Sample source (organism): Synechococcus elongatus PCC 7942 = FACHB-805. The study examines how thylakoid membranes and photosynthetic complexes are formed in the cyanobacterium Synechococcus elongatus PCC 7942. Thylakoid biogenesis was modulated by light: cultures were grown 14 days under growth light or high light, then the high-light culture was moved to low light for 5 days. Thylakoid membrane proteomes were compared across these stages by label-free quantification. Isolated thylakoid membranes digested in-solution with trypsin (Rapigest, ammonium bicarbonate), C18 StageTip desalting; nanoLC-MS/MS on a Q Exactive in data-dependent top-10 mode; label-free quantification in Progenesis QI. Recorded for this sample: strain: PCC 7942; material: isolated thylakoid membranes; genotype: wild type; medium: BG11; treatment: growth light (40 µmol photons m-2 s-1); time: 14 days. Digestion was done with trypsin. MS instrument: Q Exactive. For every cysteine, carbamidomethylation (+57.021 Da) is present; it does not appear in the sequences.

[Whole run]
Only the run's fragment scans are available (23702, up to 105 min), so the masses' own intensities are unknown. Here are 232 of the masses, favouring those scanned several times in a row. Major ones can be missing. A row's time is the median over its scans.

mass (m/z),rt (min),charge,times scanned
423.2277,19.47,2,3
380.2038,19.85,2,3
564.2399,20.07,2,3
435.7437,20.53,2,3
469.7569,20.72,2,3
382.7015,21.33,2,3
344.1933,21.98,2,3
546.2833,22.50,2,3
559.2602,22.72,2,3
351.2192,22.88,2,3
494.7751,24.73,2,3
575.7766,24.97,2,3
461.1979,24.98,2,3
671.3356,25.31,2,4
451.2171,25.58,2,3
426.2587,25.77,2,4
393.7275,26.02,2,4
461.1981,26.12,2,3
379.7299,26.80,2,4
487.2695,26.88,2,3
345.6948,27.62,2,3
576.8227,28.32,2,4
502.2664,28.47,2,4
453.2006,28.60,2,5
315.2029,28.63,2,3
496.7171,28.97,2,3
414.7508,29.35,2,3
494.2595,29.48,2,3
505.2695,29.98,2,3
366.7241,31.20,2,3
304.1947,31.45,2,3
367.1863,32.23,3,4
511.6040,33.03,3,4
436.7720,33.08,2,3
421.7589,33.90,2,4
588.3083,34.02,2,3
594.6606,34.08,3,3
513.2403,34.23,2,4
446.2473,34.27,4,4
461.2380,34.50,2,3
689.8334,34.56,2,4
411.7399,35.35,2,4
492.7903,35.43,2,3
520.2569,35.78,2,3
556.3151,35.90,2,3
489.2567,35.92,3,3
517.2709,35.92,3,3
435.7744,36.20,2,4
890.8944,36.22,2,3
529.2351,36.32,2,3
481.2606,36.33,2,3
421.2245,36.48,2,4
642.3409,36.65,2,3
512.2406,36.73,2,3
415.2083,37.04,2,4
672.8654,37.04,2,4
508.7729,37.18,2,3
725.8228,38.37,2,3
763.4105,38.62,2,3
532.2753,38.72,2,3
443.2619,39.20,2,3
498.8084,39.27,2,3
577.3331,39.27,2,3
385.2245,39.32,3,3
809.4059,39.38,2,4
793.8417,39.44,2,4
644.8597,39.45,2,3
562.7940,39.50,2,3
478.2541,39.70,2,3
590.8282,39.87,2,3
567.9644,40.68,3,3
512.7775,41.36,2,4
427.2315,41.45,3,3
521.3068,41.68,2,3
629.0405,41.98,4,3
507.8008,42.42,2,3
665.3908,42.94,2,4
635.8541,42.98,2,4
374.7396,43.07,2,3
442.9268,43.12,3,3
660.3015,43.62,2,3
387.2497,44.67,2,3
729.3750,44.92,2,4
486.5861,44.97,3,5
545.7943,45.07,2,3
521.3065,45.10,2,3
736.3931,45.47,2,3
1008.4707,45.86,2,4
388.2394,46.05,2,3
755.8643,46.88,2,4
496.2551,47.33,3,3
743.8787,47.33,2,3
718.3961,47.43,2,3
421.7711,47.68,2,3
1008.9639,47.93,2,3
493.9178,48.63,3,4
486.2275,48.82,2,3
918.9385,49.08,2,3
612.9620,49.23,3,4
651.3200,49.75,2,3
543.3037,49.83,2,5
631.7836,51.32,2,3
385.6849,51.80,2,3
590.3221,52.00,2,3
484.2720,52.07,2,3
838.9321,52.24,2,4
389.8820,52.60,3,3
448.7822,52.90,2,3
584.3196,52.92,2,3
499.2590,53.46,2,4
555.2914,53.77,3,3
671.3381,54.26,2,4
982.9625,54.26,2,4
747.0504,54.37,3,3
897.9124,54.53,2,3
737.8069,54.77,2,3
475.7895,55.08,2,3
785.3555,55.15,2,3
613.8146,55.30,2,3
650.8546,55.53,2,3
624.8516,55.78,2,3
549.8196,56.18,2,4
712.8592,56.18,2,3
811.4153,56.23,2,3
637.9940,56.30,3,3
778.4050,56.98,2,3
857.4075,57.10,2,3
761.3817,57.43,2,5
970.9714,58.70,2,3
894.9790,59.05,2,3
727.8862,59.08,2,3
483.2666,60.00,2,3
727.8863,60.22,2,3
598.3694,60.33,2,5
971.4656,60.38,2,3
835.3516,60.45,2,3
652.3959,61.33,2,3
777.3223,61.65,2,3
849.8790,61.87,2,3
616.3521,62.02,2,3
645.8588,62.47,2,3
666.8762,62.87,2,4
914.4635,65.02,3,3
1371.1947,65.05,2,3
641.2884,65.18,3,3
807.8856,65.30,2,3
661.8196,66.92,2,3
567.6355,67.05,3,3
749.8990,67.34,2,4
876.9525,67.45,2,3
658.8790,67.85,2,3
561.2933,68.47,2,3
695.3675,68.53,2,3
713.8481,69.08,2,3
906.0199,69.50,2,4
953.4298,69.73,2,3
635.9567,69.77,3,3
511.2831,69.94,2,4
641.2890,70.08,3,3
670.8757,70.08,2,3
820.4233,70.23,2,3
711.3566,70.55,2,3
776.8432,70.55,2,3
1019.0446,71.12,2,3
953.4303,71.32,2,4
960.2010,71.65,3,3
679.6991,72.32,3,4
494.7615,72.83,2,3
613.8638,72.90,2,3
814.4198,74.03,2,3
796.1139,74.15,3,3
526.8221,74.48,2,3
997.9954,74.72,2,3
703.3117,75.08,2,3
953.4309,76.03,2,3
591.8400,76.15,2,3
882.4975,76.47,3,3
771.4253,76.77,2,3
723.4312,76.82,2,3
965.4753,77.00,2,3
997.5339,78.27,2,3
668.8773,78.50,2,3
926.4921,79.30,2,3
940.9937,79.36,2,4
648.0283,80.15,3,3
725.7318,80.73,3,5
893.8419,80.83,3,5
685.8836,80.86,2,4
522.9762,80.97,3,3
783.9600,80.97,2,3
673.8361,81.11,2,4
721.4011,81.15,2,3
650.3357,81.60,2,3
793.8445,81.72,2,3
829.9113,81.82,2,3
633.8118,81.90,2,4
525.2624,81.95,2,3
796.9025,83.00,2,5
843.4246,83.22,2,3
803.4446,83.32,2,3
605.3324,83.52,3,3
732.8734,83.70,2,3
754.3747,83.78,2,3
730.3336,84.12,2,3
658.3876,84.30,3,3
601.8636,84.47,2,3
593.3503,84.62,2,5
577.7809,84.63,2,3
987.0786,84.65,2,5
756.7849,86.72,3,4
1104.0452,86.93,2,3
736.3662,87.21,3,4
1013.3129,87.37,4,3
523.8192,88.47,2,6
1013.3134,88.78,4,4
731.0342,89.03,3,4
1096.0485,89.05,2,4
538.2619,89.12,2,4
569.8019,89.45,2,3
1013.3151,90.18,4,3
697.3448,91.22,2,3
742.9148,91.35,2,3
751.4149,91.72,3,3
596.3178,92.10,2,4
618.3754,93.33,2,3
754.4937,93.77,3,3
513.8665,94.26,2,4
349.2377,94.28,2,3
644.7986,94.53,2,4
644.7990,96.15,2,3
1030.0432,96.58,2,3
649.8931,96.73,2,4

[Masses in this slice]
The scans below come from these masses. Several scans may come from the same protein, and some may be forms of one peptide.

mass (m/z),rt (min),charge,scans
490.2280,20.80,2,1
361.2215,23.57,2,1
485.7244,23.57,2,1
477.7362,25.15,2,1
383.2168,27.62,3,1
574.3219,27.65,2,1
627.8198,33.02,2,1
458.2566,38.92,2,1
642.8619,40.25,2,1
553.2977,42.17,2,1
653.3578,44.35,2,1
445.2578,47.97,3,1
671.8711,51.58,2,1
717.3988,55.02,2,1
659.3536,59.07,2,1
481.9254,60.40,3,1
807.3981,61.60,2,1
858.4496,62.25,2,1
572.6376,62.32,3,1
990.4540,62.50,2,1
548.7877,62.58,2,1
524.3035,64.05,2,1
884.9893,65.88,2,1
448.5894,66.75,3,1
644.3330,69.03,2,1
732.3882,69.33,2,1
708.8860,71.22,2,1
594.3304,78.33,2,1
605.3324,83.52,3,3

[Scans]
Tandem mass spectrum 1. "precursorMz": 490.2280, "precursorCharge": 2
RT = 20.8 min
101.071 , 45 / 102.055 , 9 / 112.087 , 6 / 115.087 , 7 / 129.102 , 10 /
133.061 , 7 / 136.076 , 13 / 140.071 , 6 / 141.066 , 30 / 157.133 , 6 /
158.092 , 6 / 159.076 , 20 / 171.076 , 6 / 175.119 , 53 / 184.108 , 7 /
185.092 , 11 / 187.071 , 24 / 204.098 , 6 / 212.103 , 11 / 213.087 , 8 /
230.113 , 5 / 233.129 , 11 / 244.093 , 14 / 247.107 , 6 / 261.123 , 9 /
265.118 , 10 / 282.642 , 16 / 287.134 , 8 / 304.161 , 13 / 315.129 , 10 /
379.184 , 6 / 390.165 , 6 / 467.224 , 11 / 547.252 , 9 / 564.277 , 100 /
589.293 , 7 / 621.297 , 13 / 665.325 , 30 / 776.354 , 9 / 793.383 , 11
Peak identities: {"y1+": 175.119, "y2+": 304.161, "y3+": 467.224, "y4+": 564.277, "y4++": 282.642, "y5+": 665.325, "y6+": 793.383, "b2+": 187.071, "b3+": 315.129, "y1-NH3+": 158.092, "y4-NH3+": 547.252, "y6-NH3+": 776.354, "a2+": 159.076, "a3+": 287.134, "int QT-H2O": 212.103, "int QT": 230.113, "int PY-CO": 233.129, "int DQ": 244.093, "int PY": 261.123, "int PYE": 390.165, "Imm-Q": 101.071, "Imm-E": 102.055, "Imm-R-NH3": 112.087, "Imm-Y": 136.076}
Candidate peptides:
* ADQTPYER, probability 0.99

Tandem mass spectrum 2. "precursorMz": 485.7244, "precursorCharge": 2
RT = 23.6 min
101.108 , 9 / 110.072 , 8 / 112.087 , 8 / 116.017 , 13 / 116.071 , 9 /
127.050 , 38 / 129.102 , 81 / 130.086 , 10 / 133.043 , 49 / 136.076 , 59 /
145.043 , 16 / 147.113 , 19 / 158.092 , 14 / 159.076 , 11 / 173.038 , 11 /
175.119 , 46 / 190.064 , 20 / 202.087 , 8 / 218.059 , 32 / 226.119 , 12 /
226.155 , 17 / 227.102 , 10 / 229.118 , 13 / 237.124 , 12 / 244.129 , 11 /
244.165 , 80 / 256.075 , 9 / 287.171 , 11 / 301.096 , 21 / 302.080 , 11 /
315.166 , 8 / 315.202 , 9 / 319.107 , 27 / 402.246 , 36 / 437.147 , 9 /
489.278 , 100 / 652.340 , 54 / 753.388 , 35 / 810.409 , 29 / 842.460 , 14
Peak identities: {"y1+": 175.119, "y4+": 402.246, "y5+": 489.278, "y6+": 652.340, "y7+": 753.388, "y8+": 810.409, "b2+": 218.059, "b3+": 319.107, "y1-NH3+": 158.092, "b3-H2O+": 301.096, "a1+": 133.043, "a2+": 190.064, "int GT": 159.076, "int SGGI": 315.166, "Imm-R-NH3": 112.087, "Imm-Y": 136.076}
Candidate peptides:
* CGTYSGGIR, probability 0.99

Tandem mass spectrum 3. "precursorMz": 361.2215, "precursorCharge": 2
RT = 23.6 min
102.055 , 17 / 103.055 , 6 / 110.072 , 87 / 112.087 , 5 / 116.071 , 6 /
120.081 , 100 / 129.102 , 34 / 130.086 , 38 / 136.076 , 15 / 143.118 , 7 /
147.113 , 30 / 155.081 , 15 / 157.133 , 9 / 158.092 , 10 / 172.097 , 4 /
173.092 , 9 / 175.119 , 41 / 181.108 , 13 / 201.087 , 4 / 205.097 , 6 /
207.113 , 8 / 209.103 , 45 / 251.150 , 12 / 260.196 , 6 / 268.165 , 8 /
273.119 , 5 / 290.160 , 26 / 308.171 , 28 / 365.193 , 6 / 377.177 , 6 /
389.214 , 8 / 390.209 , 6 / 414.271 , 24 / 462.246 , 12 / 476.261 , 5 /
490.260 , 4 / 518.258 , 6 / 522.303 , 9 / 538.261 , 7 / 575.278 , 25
Peak identities: -
Candidate peptides: none found

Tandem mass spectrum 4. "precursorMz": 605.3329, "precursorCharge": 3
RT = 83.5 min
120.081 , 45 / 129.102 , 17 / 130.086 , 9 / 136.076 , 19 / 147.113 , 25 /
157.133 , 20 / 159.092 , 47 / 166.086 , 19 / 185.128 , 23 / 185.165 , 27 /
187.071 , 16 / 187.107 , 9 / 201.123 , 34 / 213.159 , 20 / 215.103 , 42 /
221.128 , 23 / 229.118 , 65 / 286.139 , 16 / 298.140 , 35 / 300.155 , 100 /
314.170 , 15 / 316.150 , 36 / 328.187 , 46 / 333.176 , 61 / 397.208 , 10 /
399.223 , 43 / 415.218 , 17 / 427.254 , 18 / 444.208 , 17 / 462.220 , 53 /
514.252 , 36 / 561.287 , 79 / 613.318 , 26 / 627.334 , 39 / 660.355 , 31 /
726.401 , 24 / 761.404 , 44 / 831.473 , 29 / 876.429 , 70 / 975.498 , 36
Peak identities: -
Candidate peptides: no reliable match

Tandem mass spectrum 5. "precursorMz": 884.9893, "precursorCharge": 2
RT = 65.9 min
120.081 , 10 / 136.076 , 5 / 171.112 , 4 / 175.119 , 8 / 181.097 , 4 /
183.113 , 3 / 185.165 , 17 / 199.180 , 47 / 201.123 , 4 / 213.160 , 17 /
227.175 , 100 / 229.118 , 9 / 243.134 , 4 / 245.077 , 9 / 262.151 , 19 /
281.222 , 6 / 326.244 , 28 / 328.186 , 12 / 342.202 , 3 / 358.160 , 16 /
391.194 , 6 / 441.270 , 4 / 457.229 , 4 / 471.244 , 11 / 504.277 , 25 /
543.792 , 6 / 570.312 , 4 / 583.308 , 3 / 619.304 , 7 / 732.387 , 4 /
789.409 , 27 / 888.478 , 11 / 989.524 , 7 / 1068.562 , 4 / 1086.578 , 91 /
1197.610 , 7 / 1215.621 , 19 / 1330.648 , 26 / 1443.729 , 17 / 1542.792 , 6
Peak identities: {"y1+": 175.119, "y2+": 262.151, "y3+": 391.194, "y4+": 504.277, "y5+": 619.304, "y6+": 732.387, "y7+": 789.409, "y8+": 888.478, "y9+": 989.524, "y10+": 1086.578, "y10++": 543.792, "y11+": 1215.621, "y12+": 1330.648, "y13+": 1443.729, "y14+": 1542.792, "b2+": 227.175, "b3+": 326.244, "y10-H2O+": 1068.562, "y11-H2O+": 1197.610, "a2+": 199.180, "int GL": 171.112, "int TV-H2O": 183.113, "int LV-CO": 185.165, "int TV": 201.123, "int LV": 213.160, "int LD": 229.118, "int IE": 243.134, "int DE": 245.077, "int VLD": 328.186, "int LDI": 342.202, "int LDE": 358.160, "int LVLD": 441.270, "int VLDE": 457.229, "int LDIE": 471.244, "int PTVGLD": 583.308}
Candidate peptides:
* LLVLDEPTVGLDIESR, probability 0.99

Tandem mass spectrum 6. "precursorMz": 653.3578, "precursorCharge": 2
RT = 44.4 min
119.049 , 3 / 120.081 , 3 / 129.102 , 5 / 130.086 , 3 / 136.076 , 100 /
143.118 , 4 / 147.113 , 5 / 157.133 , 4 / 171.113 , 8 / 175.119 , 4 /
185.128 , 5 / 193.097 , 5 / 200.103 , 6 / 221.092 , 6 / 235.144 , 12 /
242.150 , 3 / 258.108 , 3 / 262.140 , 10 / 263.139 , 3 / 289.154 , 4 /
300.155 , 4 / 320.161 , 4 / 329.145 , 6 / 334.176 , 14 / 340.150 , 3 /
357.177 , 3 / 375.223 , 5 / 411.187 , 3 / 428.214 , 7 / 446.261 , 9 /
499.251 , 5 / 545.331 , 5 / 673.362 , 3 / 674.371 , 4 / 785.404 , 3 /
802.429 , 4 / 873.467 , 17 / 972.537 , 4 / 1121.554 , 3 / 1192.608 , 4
Peak identities: {"y1+": 147.113, "y2+": 262.140, "y3+": 375.223, "y4+": 446.261, "y5+": 545.331, "y6+": 674.371, "y7+": 802.429, "y8+": 873.467, "y9+": 972.537, "b2+": 171.113, "b3+": 334.176, "y1-H2O+": 129.102, "y1-NH3+": 130.086, "y7-NH3+": 785.404, "a2+": 143.118, "int AI-CO": 157.133, "int AI": 185.128, "int GY-CO": 193.097, "int AQ": 200.103, "int GY": 221.092, "int YV-CO": 235.144, "int QE": 258.108, "int YV": 263.139, "int EVA": 300.155, "int GYV": 320.161, "int AQE": 329.145, "int QEV": 357.177, "int VAQE": 428.214, "Imm-Y": 136.076}
Candidate peptides:
* LGYVAQEVAIDK, probability 0.99

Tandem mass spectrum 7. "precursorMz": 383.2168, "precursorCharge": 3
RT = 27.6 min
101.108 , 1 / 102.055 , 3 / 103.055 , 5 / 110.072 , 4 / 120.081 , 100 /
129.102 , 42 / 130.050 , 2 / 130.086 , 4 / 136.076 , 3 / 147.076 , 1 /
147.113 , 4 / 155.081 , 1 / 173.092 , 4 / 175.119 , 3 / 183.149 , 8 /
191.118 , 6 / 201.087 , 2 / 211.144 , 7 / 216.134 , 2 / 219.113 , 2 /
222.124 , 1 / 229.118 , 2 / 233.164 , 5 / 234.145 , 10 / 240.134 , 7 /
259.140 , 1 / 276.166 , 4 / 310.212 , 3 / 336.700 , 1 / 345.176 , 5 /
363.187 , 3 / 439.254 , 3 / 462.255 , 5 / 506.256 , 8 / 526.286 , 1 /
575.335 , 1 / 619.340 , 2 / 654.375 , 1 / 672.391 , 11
Peak identities: {"y1+": 147.113, "y2+": 234.145, "y3+": 363.187, "y4+": 462.255, "y5+": 575.335, "y6+": 672.391, "y6++": 336.700, "b2+": 219.113, "y1-H2O+": 129.102, "y1-NH3+": 130.086, "y2-H2O+": 216.134, "y3-H2O+": 345.176, "y3-H2O++": 173.092, "y6-H2O+": 654.375, "a2+": 191.118, "int PI-CO": 183.149, "int AE": 201.087, "int PI": 211.144, "int VE": 229.118, "int PIV": 310.212, "int PIVE": 439.254, "int PIVES": 526.286, "Imm-K": 101.108, "Imm-E": 102.055, "Imm-F": 120.081}
Candidate peptides:
* FAEKPIVESK, probability 0.99

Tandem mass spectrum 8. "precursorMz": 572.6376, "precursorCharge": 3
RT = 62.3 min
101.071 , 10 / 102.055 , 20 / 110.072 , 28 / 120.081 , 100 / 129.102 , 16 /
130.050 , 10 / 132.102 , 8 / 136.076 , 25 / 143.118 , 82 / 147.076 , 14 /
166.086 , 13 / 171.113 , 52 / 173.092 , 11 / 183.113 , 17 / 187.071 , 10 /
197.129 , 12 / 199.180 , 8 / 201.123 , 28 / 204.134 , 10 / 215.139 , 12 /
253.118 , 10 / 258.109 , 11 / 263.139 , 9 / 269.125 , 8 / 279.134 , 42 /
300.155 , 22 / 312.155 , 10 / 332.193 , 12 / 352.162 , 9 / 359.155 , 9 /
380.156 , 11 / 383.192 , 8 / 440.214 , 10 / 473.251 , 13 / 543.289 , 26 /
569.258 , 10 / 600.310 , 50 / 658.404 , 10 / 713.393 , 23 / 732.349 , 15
Peak identities: {"y2+": 204.134, "y4+": 332.193, "y6+": 543.289, "y7+": 600.310, "y8+": 713.393, "y1-H2O+": 129.102, "b3-H2O+": 312.155, "b4-H2O+": 383.192, "b5-H2O+": 440.214, "b6-H2O+": 569.258, "a1+": 102.055, "a2+": 201.123, "int AGE": 258.109, "int GPN": 269.125, "int GEI": 300.155, "int TAGE": 359.155, "Imm-F": 120.081}
Candidate peptides:
* EVTAGEIFGVLGPNGAGK, probability 0.90

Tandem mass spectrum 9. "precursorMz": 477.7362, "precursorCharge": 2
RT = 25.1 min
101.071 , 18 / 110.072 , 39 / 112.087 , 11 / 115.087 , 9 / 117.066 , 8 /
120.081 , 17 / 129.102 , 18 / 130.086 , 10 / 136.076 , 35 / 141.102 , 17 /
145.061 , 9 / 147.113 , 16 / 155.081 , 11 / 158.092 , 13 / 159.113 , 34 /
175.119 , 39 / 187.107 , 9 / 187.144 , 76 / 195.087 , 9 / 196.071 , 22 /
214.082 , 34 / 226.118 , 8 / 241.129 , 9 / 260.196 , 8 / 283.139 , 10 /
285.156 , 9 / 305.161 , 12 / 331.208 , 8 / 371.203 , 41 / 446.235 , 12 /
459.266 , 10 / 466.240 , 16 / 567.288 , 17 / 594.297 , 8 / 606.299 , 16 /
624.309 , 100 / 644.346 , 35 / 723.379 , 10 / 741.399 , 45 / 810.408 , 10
Peak identities: {"y1+": 175.119, "y4+": 466.240, "y5+": 567.288, "y6+": 624.309, "y7+": 723.379, "y8+": 810.408, "b2+": 145.061, "y1-NH3+": 158.092, "y2-NH3+": 305.161, "y6-H2O+": 606.299, "b3-H2O+": 214.082, "a2+": 117.066, "Imm-R-NH3": 112.087, "Imm-F": 120.081}
Candidate peptides:
* GSSVGTGSFR, probability 0.99

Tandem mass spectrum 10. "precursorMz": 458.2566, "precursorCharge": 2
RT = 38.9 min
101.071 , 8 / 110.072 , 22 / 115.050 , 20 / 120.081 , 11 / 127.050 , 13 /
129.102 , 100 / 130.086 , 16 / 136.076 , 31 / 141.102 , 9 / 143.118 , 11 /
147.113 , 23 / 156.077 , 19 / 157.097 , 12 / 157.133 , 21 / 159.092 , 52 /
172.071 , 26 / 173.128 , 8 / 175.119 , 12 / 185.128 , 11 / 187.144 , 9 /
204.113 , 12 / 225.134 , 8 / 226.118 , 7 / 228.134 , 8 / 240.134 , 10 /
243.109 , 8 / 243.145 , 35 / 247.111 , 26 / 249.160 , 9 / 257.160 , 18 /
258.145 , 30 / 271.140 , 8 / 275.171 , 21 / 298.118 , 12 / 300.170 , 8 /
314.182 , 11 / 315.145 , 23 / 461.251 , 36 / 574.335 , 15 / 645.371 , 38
Peak identities: {"y1+": 147.113, "y2+": 275.171, "y3+": 461.251, "y4+": 574.335, "y5+": 645.371, "b2+": 115.050, "b3+": 172.071, "b4+": 271.140, "y1-H2O+": 129.102, "y1-NH3+": 130.086, "y2-H2O+": 257.160, "y2-NH3+": 258.145, "a4+": 243.145, "int GVA": 228.134, "Imm-Q": 101.071, "Imm-W": 159.092}
Candidate peptides:
* GGGVALWQK, probability 0.99

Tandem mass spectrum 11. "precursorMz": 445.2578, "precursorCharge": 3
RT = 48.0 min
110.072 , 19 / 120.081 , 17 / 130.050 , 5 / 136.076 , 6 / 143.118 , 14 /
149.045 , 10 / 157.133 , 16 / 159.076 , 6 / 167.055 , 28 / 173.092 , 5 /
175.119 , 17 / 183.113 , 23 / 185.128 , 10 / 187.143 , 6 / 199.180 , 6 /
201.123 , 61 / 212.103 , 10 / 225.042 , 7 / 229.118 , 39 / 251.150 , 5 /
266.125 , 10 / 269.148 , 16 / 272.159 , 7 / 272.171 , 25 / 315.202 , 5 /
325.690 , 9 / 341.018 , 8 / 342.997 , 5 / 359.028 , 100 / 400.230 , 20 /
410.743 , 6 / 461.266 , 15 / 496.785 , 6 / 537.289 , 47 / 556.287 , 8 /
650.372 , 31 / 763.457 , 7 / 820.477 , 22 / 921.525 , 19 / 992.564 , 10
Peak identities: {"y1+": 175.119, "y2+": 272.171, "y3+": 400.230, "y4+": 537.289, "y4++": 269.148, "y5+": 650.372, "y5++": 325.690, "y6+": 763.457, "y7+": 820.477, "y7++": 410.743, "y8+": 921.525, "y8++": 461.266, "y9+": 992.564, "y9++": 496.785, "b2+": 229.118, "a2+": 201.123, "int LA-CO": 157.133, "int TG": 159.076, "int AT": 173.092, "int LA": 185.128, "int LH": 251.150, "int HQ": 266.125, "int TGL": 272.159, "Imm-H": 110.072}
Candidate peptides:
* LDLATGLLHQPR, probability 0.99

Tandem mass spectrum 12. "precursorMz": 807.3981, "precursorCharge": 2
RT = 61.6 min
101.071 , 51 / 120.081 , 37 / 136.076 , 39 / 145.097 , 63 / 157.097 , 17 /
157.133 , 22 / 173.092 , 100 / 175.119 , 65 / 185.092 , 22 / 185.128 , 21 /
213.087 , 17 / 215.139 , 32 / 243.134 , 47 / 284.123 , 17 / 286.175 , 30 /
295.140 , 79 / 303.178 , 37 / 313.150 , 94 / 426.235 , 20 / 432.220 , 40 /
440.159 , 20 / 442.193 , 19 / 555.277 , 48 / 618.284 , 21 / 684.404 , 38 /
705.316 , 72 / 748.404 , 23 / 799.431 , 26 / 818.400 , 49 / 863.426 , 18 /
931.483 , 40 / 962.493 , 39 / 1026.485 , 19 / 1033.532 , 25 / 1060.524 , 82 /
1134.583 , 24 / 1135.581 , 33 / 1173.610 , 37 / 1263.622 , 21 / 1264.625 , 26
Peak identities: {"y1+": 175.119, "y6+": 748.404, "y7+": 863.426, "y7++": 432.220, "y8+": 1026.485, "b2+": 173.092, "b3+": 286.175, "y6-CH4SO+": 684.404, "y7-CH4SO+": 799.431, "y8-CH4SO+": 962.493, "y9-CH4SO+": 1033.532, "y10-CH4SO+": 1134.583, "y11-CH4SO+": 1263.622, "a2+": 145.097, "Imm-Y": 136.076, "y10-CH4SO+ iso1": 1135.581, "y11-CH4SO+ iso1": 1264.625}
Candidate peptides:
* TAIETAYDAILM[+15.9949]ER selected as M+1, probability 0.70

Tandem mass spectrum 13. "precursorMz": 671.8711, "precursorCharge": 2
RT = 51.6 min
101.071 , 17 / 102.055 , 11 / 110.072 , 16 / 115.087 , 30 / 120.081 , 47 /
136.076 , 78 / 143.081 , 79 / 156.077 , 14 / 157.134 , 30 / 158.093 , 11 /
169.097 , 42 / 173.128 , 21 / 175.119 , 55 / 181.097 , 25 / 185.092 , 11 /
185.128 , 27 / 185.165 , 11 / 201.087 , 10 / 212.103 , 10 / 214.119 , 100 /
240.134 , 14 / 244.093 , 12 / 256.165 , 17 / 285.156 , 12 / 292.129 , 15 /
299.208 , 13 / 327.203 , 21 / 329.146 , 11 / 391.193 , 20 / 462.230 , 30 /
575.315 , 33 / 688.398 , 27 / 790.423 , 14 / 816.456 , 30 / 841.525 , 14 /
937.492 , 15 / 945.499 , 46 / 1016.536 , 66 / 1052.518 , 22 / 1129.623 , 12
Peak identities: {"y1+": 175.119, "y3+": 391.193, "y4+": 462.230, "y5+": 575.315, "y6+": 688.398, "y7+": 816.456, "y8+": 945.499, "y9+": 1016.536, "y10+": 1129.623, "b2+": 143.081, "b3+": 214.119, "b4+": 327.203, "y1-NH3+": 158.093, "a2+": 115.087, "a4+": 299.208, "int AL-CO": 157.134, "int AL": 185.128, "int AE": 201.087, "int AAL": 256.165, "int AEQ": 329.146, "Imm-Q": 101.071, "Imm-E": 102.055}
Candidate peptides:
* AAALAEQLLASER, probability 0.99

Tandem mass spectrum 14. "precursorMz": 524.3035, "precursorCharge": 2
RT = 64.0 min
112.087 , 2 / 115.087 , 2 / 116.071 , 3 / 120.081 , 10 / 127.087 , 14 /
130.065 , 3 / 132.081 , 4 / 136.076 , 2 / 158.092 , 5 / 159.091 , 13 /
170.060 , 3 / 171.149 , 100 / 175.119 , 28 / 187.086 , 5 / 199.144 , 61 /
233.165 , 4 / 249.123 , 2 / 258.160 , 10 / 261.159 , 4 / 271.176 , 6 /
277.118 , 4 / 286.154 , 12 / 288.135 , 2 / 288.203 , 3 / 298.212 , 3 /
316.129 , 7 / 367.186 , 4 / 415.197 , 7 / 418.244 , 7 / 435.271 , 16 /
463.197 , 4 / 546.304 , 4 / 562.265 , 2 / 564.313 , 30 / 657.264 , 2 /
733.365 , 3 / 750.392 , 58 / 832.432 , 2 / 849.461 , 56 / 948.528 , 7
Peak identities: {"y1+": 175.119, "y2+": 288.203, "y3+": 435.271, "y4+": 564.313, "y5+": 750.392, "y6+": 849.461, "y7+": 948.528, "b2+": 199.144, "b3+": 298.212, "y1-NH3+": 158.092, "y2-NH3+": 271.176, "y3-NH3+": 418.244, "y4-H2O+": 546.304, "y5-NH3+": 733.365, "y5-NH3++": 367.186, "y6-NH3+": 832.432, "a2+": 171.149, "int FL-CO": 233.165, "int EF-CO": 249.123, "int VW-CO": 258.160, "int FL": 261.159, "int EF": 277.118, "int VW": 286.154, "int WE-CO": 288.135, "int WE": 316.129, "int VWE": 415.197, "int WEF": 463.197, "int VWEF": 562.265, "Imm-R-NH3": 112.087, "Imm-F": 120.081, "Imm-W": 159.091}
Candidate peptides:
* VVVWEFLR, probability 0.99

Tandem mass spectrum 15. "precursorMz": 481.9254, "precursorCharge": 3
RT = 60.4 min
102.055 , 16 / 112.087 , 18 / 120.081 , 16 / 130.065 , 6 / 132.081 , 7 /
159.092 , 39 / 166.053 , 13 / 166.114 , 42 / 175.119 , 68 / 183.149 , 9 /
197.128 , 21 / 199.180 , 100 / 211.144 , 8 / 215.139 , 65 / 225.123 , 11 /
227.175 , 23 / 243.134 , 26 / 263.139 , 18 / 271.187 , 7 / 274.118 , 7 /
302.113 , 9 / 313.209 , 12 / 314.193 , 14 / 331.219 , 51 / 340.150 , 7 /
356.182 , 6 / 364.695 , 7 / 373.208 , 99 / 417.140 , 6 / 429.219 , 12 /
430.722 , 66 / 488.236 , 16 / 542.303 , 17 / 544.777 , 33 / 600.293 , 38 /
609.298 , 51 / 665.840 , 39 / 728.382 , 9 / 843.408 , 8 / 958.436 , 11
Peak identities: {"y1+": 175.119, "y2+": 331.219, "y2++": 166.114, "y5++": 373.208, "y6++": 430.722, "y7++": 488.236, "y8++": 544.777, "y9++": 609.298, "y10++": 665.840, "b2+": 227.175, "y2-H2O+": 313.209, "y2-NH3+": 314.193, "y3-NH3+": 429.219, "y4-NH3+": 542.303, "y5-NH3+": 728.382, "y5-NH3++": 364.695, "y6-NH3+": 843.408, "y7-NH3+": 958.436, "y9-H2O++": 600.293, "a2+": 199.180, "int LE-CO": 215.139, "int LE-H2O": 225.123, "int LE": 243.134, "int DW-CO": 274.118, "int DW": 302.113, "int DDW": 417.140, "Imm-E": 102.055, "Imm-R-NH3": 112.087, "Imm-W": 159.092}
Candidate peptides:
* LLELDDWLDRR, probability 0.99

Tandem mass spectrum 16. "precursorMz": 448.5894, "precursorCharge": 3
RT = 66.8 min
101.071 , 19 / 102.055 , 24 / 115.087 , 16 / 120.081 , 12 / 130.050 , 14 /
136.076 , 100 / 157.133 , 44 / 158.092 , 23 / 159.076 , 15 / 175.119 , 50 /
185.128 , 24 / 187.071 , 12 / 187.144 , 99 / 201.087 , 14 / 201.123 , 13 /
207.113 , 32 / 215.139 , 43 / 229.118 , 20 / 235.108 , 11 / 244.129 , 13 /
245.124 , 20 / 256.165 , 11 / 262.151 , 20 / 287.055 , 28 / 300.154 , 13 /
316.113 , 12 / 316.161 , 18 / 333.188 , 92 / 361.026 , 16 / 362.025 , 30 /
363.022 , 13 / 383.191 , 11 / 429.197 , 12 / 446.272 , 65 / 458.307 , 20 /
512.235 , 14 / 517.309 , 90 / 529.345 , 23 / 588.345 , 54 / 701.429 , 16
Peak identities: {"y1+": 175.119, "y2+": 262.151, "y3+": 333.188, "y4+": 446.272, "y5+": 517.309, "y6+": 588.345, "y7+": 701.429, "b2+": 215.139, "y1-NH3+": 158.092, "y2-NH3+": 245.124, "y3-NH3+": 316.161, "a2+": 187.144, "int LA-CO": 157.133, "int AS": 159.076, "int LA": 185.128, "int DA": 187.071, "int AE": 201.087, "int LD-CO": 201.123, "int LD": 229.118, "int LAA": 256.165, "int LDA": 300.154, "int DAE": 316.113, "int LDAE": 429.197, "Imm-E": 102.055}
Candidate peptides:
* TLLDAELAAIASR, probability 0.99

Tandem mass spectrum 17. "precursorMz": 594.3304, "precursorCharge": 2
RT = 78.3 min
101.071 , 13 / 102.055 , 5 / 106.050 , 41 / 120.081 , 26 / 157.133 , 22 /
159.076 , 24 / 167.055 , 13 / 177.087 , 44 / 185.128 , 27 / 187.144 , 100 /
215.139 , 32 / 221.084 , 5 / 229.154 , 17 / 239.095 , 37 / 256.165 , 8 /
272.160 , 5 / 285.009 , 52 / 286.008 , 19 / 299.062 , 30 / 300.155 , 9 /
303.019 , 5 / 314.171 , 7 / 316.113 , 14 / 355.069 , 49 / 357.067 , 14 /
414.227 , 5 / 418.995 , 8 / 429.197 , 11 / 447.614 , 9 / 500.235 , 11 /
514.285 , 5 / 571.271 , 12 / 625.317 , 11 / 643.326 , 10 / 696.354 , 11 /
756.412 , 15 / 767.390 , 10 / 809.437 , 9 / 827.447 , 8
Against scan 16, this peptide measures about 156.10 Da lighter. Shared peaks include that scan's b2+. Moved by the same mass: scan 16's y2+ to 106.050 (y1+ here), y3+ to 177.087 (y2+ here).
Peak identities: {"y1+": 106.050, "y2+": 177.087, "b2+": 215.139, "b5+": 514.285, "b6+": 643.326, "b7+": 756.412, "b8+": 827.447, "y2-H2O+": 159.076, "y3-H2O+": 272.160, "y5-H2O+": 414.227, "b6-H2O+": 625.317, "b8-H2O+": 809.437, "a2+": 187.144, "int LA-CO": 157.133, "int LA": 185.128, "int LAA": 256.165, "int LDA": 300.155, "int AEL": 314.171, "int DAE": 316.113, "int LDAE": 429.197, "Imm-E": 102.055}
Candidate peptides:
* TLLDAELAAIAS, probability 0.99

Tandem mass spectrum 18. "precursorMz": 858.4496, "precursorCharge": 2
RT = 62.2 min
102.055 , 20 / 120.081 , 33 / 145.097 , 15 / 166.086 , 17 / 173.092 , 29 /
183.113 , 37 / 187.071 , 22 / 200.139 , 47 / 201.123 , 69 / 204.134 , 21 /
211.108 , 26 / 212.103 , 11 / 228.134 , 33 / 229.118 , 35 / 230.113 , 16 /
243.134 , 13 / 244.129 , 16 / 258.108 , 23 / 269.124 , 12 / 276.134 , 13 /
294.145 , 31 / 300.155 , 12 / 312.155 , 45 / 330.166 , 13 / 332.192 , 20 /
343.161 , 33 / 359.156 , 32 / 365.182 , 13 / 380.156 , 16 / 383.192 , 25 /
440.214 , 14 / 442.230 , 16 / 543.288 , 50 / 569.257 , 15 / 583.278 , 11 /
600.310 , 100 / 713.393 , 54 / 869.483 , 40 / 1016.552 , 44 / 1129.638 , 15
Same neutral mass as scan 8, at another charge and at about the same time. The peaks in common include that scan's y2+, y4+, y6+, y7+ and y8+.
Peak identities: {"y2+": 204.134, "y4+": 332.192, "y6+": 543.288, "y7+": 600.310, "y8+": 713.393, "y10+": 869.483, "y11+": 1016.552, "y12+": 1129.638, "b2+": 229.118, "b3+": 330.166, "y7-NH3+": 583.278, "b2-H2O+": 211.108, "b3-H2O+": 312.155, "b4-H2O+": 383.192, "b5-H2O+": 440.214, "b6-H2O+": 569.257, "a1+": 102.055, "a2+": 201.123, "int TA-CO": 145.097, "int TA": 173.092, "int GE": 187.071, "int PN": 212.103, "int TAG": 230.113, "int EI": 243.134, "int AGE": 258.108, "int GPN": 269.124, "int GEI": 300.155, "int TAGE": 359.156, "Imm-F": 120.081}
Candidate peptides:
* EVTAGEIFGVLGPNGAGK, probability 0.99

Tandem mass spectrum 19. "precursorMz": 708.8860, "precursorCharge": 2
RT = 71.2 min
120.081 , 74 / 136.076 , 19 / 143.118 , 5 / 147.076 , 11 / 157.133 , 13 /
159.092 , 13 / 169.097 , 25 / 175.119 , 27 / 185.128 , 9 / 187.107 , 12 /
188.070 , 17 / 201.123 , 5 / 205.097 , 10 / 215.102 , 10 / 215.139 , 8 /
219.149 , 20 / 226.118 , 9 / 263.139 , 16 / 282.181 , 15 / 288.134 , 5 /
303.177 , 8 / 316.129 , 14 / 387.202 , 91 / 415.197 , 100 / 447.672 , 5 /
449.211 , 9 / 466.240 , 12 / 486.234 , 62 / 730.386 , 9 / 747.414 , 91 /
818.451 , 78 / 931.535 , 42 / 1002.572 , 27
Peak identities: {"y1+": 175.119, "y2+": 303.177, "y3+": 466.240, "y6+": 747.414, "y7+": 818.451, "y8+": 931.535, "y9+": 1002.572, "b3+": 316.129, "b4+": 415.197, "b5+": 486.234, "y3-NH3+": 449.211, "y6-NH3+": 730.386, "a3+": 288.134, "a4+": 387.202, "int AI-CO": 157.133, "int AP": 169.097, "int AI": 185.128, "int GF": 205.097, "int IAP": 282.181, "Imm-F": 120.081, "Imm-Y": 136.076}
Candidate peptides:
* [-17.0265]-QGFVAIAPAIYQR, probability 0.99

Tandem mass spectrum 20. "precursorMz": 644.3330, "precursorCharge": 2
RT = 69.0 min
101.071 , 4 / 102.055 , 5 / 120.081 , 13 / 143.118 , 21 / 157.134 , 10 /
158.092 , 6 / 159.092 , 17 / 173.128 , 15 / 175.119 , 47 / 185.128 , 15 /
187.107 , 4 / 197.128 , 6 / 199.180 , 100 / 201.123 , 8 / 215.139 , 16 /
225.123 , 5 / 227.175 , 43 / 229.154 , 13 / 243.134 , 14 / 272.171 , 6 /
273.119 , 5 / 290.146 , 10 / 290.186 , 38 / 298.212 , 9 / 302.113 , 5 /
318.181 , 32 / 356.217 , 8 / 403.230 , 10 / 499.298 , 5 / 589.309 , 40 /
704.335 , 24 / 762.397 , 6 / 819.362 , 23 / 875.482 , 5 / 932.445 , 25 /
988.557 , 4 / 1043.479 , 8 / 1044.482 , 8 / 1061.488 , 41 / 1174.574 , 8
Peak identities: {"y1+": 175.119, "y2+": 290.146, "y3+": 403.230, "y4+": 589.309, "y5+": 704.335, "y6+": 819.362, "y7+": 932.445, "y8+": 1061.488, "y9+": 1174.574, "b2+": 227.175, "b3+": 356.217, "y1-NH3+": 158.092, "y2-NH3+": 273.119, "y8-H2O+": 1043.479, "a2+": 199.180, "int LE-CO": 215.139, "int LE-H2O": 225.123, "int LE": 243.134, "int DW": 302.113, "Imm-E": 102.055, "Imm-W": 159.092, "y8-H2O+ iso1": 1044.482}
Candidate peptides:
* LLELDDWLDR, probability 0.99

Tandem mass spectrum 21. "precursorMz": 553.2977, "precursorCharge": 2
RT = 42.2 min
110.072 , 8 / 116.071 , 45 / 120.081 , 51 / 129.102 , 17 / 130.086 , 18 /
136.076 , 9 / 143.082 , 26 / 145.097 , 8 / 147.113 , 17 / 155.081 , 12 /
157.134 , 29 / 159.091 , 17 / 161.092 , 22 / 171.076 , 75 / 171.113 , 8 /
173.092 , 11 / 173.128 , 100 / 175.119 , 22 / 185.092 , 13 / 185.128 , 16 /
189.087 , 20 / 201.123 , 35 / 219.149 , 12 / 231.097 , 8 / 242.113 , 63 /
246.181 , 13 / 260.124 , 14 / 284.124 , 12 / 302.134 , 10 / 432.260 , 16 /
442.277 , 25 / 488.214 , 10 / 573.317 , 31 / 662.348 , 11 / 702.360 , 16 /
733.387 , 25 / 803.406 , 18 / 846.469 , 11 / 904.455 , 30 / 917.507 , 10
Peak identities: {"y1+": 147.113, "y2+": 246.181, "y3+": 432.260, "y5+": 662.348, "y6+": 733.387, "y7+": 846.469, "y8+": 917.507, "b2+": 189.087, "b3+": 260.124, "y1-H2O+": 129.102, "y1-NH3+": 130.086, "b2-H2O+": 171.076, "b3-H2O+": 242.113, "a2+": 161.092, "int ATE-H2O": 284.124, "int ATE": 302.134, "int ATEW": 488.214, "Imm-W": 159.091}
Candidate peptides:
* STAIATEWVK, probability 0.99

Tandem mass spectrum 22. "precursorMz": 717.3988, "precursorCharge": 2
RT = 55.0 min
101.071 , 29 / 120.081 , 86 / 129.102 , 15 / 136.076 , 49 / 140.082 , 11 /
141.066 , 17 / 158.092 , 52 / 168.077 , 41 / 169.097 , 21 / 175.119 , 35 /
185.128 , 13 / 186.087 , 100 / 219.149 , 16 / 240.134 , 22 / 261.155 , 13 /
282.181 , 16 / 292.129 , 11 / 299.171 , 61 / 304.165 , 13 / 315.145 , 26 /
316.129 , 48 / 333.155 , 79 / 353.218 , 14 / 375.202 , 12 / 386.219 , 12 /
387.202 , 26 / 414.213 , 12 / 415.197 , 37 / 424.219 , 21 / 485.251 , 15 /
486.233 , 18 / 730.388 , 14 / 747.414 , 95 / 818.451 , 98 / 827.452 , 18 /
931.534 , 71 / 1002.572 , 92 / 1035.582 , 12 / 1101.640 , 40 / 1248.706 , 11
Relative to scan 19, this peptide measures about 17.03 Da heavier. Shared peaks include scan 19's y1+, y6+, y7+, y8+ and y9+. Shifted by that mass: that scan's b3+ to 333.155.
Peak identities: {"y1+": 175.119, "y6+": 747.414, "y7+": 818.451, "y8+": 931.534, "y9+": 1002.572, "y10+": 1101.640, "y11+": 1248.706, "b2+": 186.087, "b3+": 333.155, "y6-NH3+": 730.388, "b2-H2O+": 168.077, "b3-H2O+": 315.145, "b3-NH3+": 316.129, "b4-H2O+": 414.213, "b4-NH3+": 415.197, "b5-H2O+": 485.251, "b5-NH3+": 486.233, "a1+": 101.071, "a2+": 158.092, "int AP": 169.097, "int AI": 185.128, "int APA": 240.134, "int IAP": 282.181, "int YQ": 292.129, "int GFV": 304.165, "int AIAP": 353.218, "int GFVA": 375.202, "Imm-F": 120.081, "Imm-Y": 136.076}
Candidate peptides:
* QGFVAIAPAIYQR, probability 0.99

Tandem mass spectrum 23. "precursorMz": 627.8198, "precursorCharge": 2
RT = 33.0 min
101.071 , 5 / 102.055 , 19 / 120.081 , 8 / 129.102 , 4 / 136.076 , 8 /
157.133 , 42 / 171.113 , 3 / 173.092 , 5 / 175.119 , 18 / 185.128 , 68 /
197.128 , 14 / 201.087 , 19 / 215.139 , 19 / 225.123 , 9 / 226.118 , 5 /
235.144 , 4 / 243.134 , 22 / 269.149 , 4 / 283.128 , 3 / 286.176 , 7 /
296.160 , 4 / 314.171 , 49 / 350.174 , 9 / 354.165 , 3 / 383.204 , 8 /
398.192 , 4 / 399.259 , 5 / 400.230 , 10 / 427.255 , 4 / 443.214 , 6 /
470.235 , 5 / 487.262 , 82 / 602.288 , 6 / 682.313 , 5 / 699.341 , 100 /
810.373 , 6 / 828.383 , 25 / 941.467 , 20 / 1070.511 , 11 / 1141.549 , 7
Peak identities: {"y1+": 175.119, "y3+": 400.230, "y4+": 487.262, "y5+": 602.288, "y6+": 699.341, "y6++": 350.174, "y7+": 828.383, "y8+": 941.467, "y9+": 1070.511, "y10+": 1141.549, "b2+": 185.128, "b3+": 314.171, "b4+": 427.255, "y3-NH3+": 383.204, "y4-NH3+": 470.235, "y6-NH3+": 682.313, "y7-H2O+": 810.373, "b3-H2O+": 296.160, "a2+": 157.133, "a3+": 286.176, "a4+": 399.259, "int AE-CO": 173.092, "int AE": 201.087, "int EL-CO": 215.139, "int EL-H2O": 225.123, "int PQ": 226.118, "int EL": 243.134, "int AELE": 443.214, "Imm-Q": 101.071, "Imm-E": 102.055}
Candidate peptides:
* LAELEPDSPQR, probability 0.99

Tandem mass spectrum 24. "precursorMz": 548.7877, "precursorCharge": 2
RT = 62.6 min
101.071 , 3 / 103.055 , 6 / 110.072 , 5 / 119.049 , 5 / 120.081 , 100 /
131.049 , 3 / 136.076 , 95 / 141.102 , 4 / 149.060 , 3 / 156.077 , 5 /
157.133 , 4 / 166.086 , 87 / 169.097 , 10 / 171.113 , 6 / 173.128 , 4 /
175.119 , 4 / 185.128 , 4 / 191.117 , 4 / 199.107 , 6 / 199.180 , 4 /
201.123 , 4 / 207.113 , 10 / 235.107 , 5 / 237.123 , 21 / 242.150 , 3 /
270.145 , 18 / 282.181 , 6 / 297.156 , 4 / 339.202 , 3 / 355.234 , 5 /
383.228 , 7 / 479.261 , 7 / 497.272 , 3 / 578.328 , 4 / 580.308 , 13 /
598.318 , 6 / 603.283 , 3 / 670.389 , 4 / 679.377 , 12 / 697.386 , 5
Peak identities: {"y1+": 166.086, "y2+": 237.123, "b2+": 199.107, "b3+": 270.145, "b4+": 383.228, "b6+": 497.272, "b7+": 598.318, "b8+": 697.386, "b6-H2O+": 479.261, "b7-H2O+": 580.308, "b8-H2O+": 679.377, "a2+": 171.113, "a3+": 242.150, "a4+": 355.234, "int PA-CO": 141.102, "int AI-CO": 157.133, "int PA": 169.097, "int TV-CO": 173.128, "int AI": 185.128, "int TV": 201.123, "int YA-CO": 207.113, "int YA": 235.107, "int PAI": 282.181, "int PAIG": 339.202, "Imm-F": 120.081, "Imm-Y": 136.076}
Candidate peptides:
* TPAIGGTVYAF, probability 0.99

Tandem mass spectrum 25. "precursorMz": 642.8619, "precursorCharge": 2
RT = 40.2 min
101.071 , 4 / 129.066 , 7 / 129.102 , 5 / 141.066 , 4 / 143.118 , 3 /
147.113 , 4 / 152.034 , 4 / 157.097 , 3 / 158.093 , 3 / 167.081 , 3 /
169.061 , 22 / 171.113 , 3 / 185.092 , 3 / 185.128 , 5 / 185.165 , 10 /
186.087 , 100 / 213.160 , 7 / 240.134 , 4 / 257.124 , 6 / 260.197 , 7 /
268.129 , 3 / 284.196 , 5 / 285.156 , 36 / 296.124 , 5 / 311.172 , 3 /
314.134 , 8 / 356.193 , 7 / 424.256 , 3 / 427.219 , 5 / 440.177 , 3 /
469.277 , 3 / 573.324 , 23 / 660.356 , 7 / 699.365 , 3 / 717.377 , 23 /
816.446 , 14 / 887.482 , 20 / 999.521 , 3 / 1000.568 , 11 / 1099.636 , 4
Peak identities: {"y1+": 147.113, "y2+": 260.197, "y5+": 573.324, "y6+": 660.356, "y7+": 717.377, "y8+": 816.446, "y9+": 887.482, "y10+": 1000.568, "y11+": 1099.636, "b2+": 186.087, "b3+": 285.156, "b5+": 469.277, "y1-H2O+": 129.102, "y7-H2O+": 699.365, "b2-NH3+": 169.061, "b3-NH3+": 268.129, "a2+": 158.093, "int AV-CO": 143.118, "int VG": 157.097, "int SP-H2O": 167.081, "int AV": 171.113, "int SP": 185.092, "int IA": 185.128, "int VI-CO": 185.165, "int VI": 213.160, "int VIA": 284.196, "int PSE-H2O": 296.124, "int PSE": 314.134, "int PSEL": 427.219, "Imm-Q": 101.071}
Candidate peptides:
* GQVIAVGSPSELK, probability 0.99

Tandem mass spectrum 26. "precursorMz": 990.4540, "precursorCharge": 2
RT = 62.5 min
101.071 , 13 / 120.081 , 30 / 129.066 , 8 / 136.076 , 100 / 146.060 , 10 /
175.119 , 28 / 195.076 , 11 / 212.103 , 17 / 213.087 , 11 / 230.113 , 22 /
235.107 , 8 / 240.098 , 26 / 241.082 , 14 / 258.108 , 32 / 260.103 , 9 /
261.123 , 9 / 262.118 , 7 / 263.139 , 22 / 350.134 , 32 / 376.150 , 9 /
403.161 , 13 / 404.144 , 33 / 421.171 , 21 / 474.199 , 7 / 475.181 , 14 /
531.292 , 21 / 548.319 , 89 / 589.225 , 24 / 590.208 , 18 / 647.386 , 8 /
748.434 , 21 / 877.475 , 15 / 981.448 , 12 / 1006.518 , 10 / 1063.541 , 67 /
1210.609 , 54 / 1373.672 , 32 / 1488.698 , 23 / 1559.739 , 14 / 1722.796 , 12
Peak identities: -
Candidate peptides: unidentified

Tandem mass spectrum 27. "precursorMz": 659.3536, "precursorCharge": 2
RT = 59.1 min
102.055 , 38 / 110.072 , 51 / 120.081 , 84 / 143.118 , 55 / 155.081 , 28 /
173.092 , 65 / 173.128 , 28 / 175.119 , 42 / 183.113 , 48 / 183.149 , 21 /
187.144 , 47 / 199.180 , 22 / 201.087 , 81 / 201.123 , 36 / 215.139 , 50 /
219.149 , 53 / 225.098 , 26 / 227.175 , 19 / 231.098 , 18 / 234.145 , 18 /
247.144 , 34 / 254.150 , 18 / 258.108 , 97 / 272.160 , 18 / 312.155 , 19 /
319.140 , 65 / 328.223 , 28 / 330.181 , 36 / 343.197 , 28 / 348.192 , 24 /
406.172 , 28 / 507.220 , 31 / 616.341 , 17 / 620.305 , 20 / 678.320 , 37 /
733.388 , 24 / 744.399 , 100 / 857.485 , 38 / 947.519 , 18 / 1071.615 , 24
Peak identities: {"y2+": 319.140, "y3+": 406.172, "y4+": 507.220, "y5+": 620.305, "y6+": 733.388, "y8+": 947.519, "b2+": 201.087, "b3+": 258.108, "a2+": 173.092, "int GIT-H2O": 254.150, "int GIT": 272.160, "int ITI": 328.223, "Imm-E": 102.055, "Imm-H": 110.072}
Candidate peptides:
* AEGITILITSHY, probability 0.99

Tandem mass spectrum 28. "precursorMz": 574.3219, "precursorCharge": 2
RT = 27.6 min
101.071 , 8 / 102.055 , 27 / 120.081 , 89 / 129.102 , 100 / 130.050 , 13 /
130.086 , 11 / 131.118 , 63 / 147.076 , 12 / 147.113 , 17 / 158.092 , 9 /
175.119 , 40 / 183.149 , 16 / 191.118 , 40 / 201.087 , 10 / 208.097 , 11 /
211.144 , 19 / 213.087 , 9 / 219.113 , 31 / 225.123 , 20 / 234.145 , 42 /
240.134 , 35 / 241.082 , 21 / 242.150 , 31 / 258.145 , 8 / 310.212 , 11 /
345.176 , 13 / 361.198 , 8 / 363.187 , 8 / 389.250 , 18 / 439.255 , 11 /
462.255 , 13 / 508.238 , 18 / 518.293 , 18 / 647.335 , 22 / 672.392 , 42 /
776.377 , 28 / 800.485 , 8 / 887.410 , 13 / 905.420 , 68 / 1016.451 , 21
Same neutral mass as scan 7, in a different charge state and at about the same time. The peaks in common include that scan's b2+, y1+, y2+, y3+, y4+ and y6+.
Peak identities: {"y1+": 147.113, "y2+": 234.145, "y3+": 363.187, "y4+": 462.255, "y6+": 672.392, "y7+": 800.485, "b2+": 219.113, "y1-H2O+": 129.102, "y1-NH3+": 130.086, "y3-H2O+": 345.176, "a2+": 191.118, "int PIV": 310.212, "int PIVE": 439.255, "Imm-E": 102.055, "Imm-F": 120.081}
Candidate peptides:
* FAEKPIVESK, probability 0.99

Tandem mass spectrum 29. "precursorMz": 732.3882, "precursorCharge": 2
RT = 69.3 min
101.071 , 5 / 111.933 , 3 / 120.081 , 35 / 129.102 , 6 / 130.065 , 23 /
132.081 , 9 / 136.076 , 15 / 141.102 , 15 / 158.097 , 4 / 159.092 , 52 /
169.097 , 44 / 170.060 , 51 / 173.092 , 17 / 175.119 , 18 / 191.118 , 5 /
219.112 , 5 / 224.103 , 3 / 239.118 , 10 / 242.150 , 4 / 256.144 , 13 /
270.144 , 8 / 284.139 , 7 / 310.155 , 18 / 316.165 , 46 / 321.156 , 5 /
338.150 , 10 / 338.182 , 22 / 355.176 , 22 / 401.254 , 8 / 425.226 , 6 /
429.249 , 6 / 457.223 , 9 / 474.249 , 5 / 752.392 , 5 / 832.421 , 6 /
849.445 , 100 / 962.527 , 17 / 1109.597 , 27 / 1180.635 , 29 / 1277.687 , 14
Peak identities: {"y1+": 175.119, "y2+": 338.182, "y6+": 752.392, "y7+": 849.445, "y7++": 425.226, "y8+": 962.527, "y9+": 1109.597, "y10+": 1180.635, "y11+": 1277.687, "b2+": 284.139, "b3+": 355.176, "y2-NH3+": 321.156, "y7-NH3+": 832.421, "a2+": 256.144, "int PA-CO": 141.102, "int PA": 169.097, "int AT": 173.092, "int AF-CO": 191.118, "int AF": 219.112, "int PAT": 270.144, "int PAF": 316.165, "int PAFL": 429.249, "Imm-F": 120.081, "Imm-Y": 136.076, "Imm-W": 159.092}
Candidate peptides:
* WPAFLPATLEYR, probability 0.99

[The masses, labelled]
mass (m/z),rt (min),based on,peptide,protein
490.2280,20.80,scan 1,ADQTPYER,Molecular chaperone DnaJ (Q31QS9)
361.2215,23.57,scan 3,unlabelled,-
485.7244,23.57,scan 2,CGTYSGGIR,ATPase (Q31L91)
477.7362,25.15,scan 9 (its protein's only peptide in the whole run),GSSVGTGSFR,ccsA (rests on one peptide)
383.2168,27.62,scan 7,FAEKPIVESK,Molecular chaperone DnaJ (Q31QS9)
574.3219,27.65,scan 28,FAEKPIVESK,Molecular chaperone DnaJ (Q31QS9)
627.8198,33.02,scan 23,LAELEPDSPQR,Molecular chaperone DnaJ (Q31QS9)
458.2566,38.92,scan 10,GGGVALWQK,Plastid lipid-associated protein/fibrillin conserved domain-containing protein (Q31RE6)
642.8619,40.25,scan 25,GQVIAVGSPSELK,ATPase (Q31L91)
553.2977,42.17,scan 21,STAIATEWVK,Carboxymethylenebutenolidase (Q31S48)
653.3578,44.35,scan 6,LGYVAQEVAIDK,ATPase (Q31L91)
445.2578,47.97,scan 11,LDLATGLLHQPR,ATPase (Q31L91)
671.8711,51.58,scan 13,AAALAEQLLASER,Plastid lipid-associated protein/fibrillin conserved domain-containing protein (Q31RE6)
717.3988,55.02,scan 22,QGFVAIAPAIYQR,Carboxymethylenebutenolidase (Q31S48)
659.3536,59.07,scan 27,AEGITILITSHY,ATPase (Q31L91)
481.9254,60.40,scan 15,LLELDDWLDRR,ATPase (Q31L91)
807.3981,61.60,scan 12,TAIETAYDAILM[+15.9949]ER selected as M+1 (uncertain),"Molecular chaperone DnaJ (Q31QS9), if the peptide is right"
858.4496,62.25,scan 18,EVTAGEIFGVLGPNGAGK,ATPase (Q31L91)
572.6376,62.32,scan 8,EVTAGEIFGVLGPNGAGK,ATPase (Q31L91)
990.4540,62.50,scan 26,unlabelled,-
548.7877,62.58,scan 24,TPAIGGTVYAF,Carboxymethylenebutenolidase (Q31S48)
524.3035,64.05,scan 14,VVVWEFLR,ATPase (Q31L91)
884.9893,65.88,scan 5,LLVLDEPTVGLDIESR,ATPase (Q31L91)
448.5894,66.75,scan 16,TLLDAELAAIASR,ATPase (Q31L91)
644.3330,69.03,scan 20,LLELDDWLDR,ATPase (Q31L91)
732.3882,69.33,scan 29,WPAFLPATLEYR,Plastid lipid-associated protein/fibrillin conserved domain-containing protein (Q31RE6)
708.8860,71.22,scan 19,[-17.0265]-QGFVAIAPAIYQR,Carboxymethylenebutenolidase (Q31S48)
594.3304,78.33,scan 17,TLLDAELAAIAS,ATPase (Q31L91)
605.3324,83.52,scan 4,unlabelled,-

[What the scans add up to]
- Scans 1, 7, 23 and 28: 3 peptides of Molecular chaperone DnaJ (Synpcc7942_0558, Q31QS9). These scans cover residues 2-9, 29-39 and 70-79 of its 204 residues. Scan 12 may belong here too.
- Scans 2, 5, 6, 8, 11, 14, 15, 16, 17, 18, 20, 25 and 27: 12 peptides of ATPase (Synpcc7942_2148, Q31L91). These scans cover residues 26-43, 79-90, 122-141, 144-179, 183-194, 211-223 and 316-328 of its 340 residues.
- Scans 10, 13 and 29: 3 peptides of Plastid lipid-associated protein/fibrillin conserved domain-containing protein (Synpcc7942_0341, Q31RE6). These scans cover residues 16-28, 61-72 and 168-176 of its 190 residues.
- Scans 19, 21, 22 and 24: 3 peptides of Carboxymethylenebutenolidase (Synpcc7942_0089, Q31S48). These scans cover residues 2-11, 58-70 and 168-178 of its 244 residues.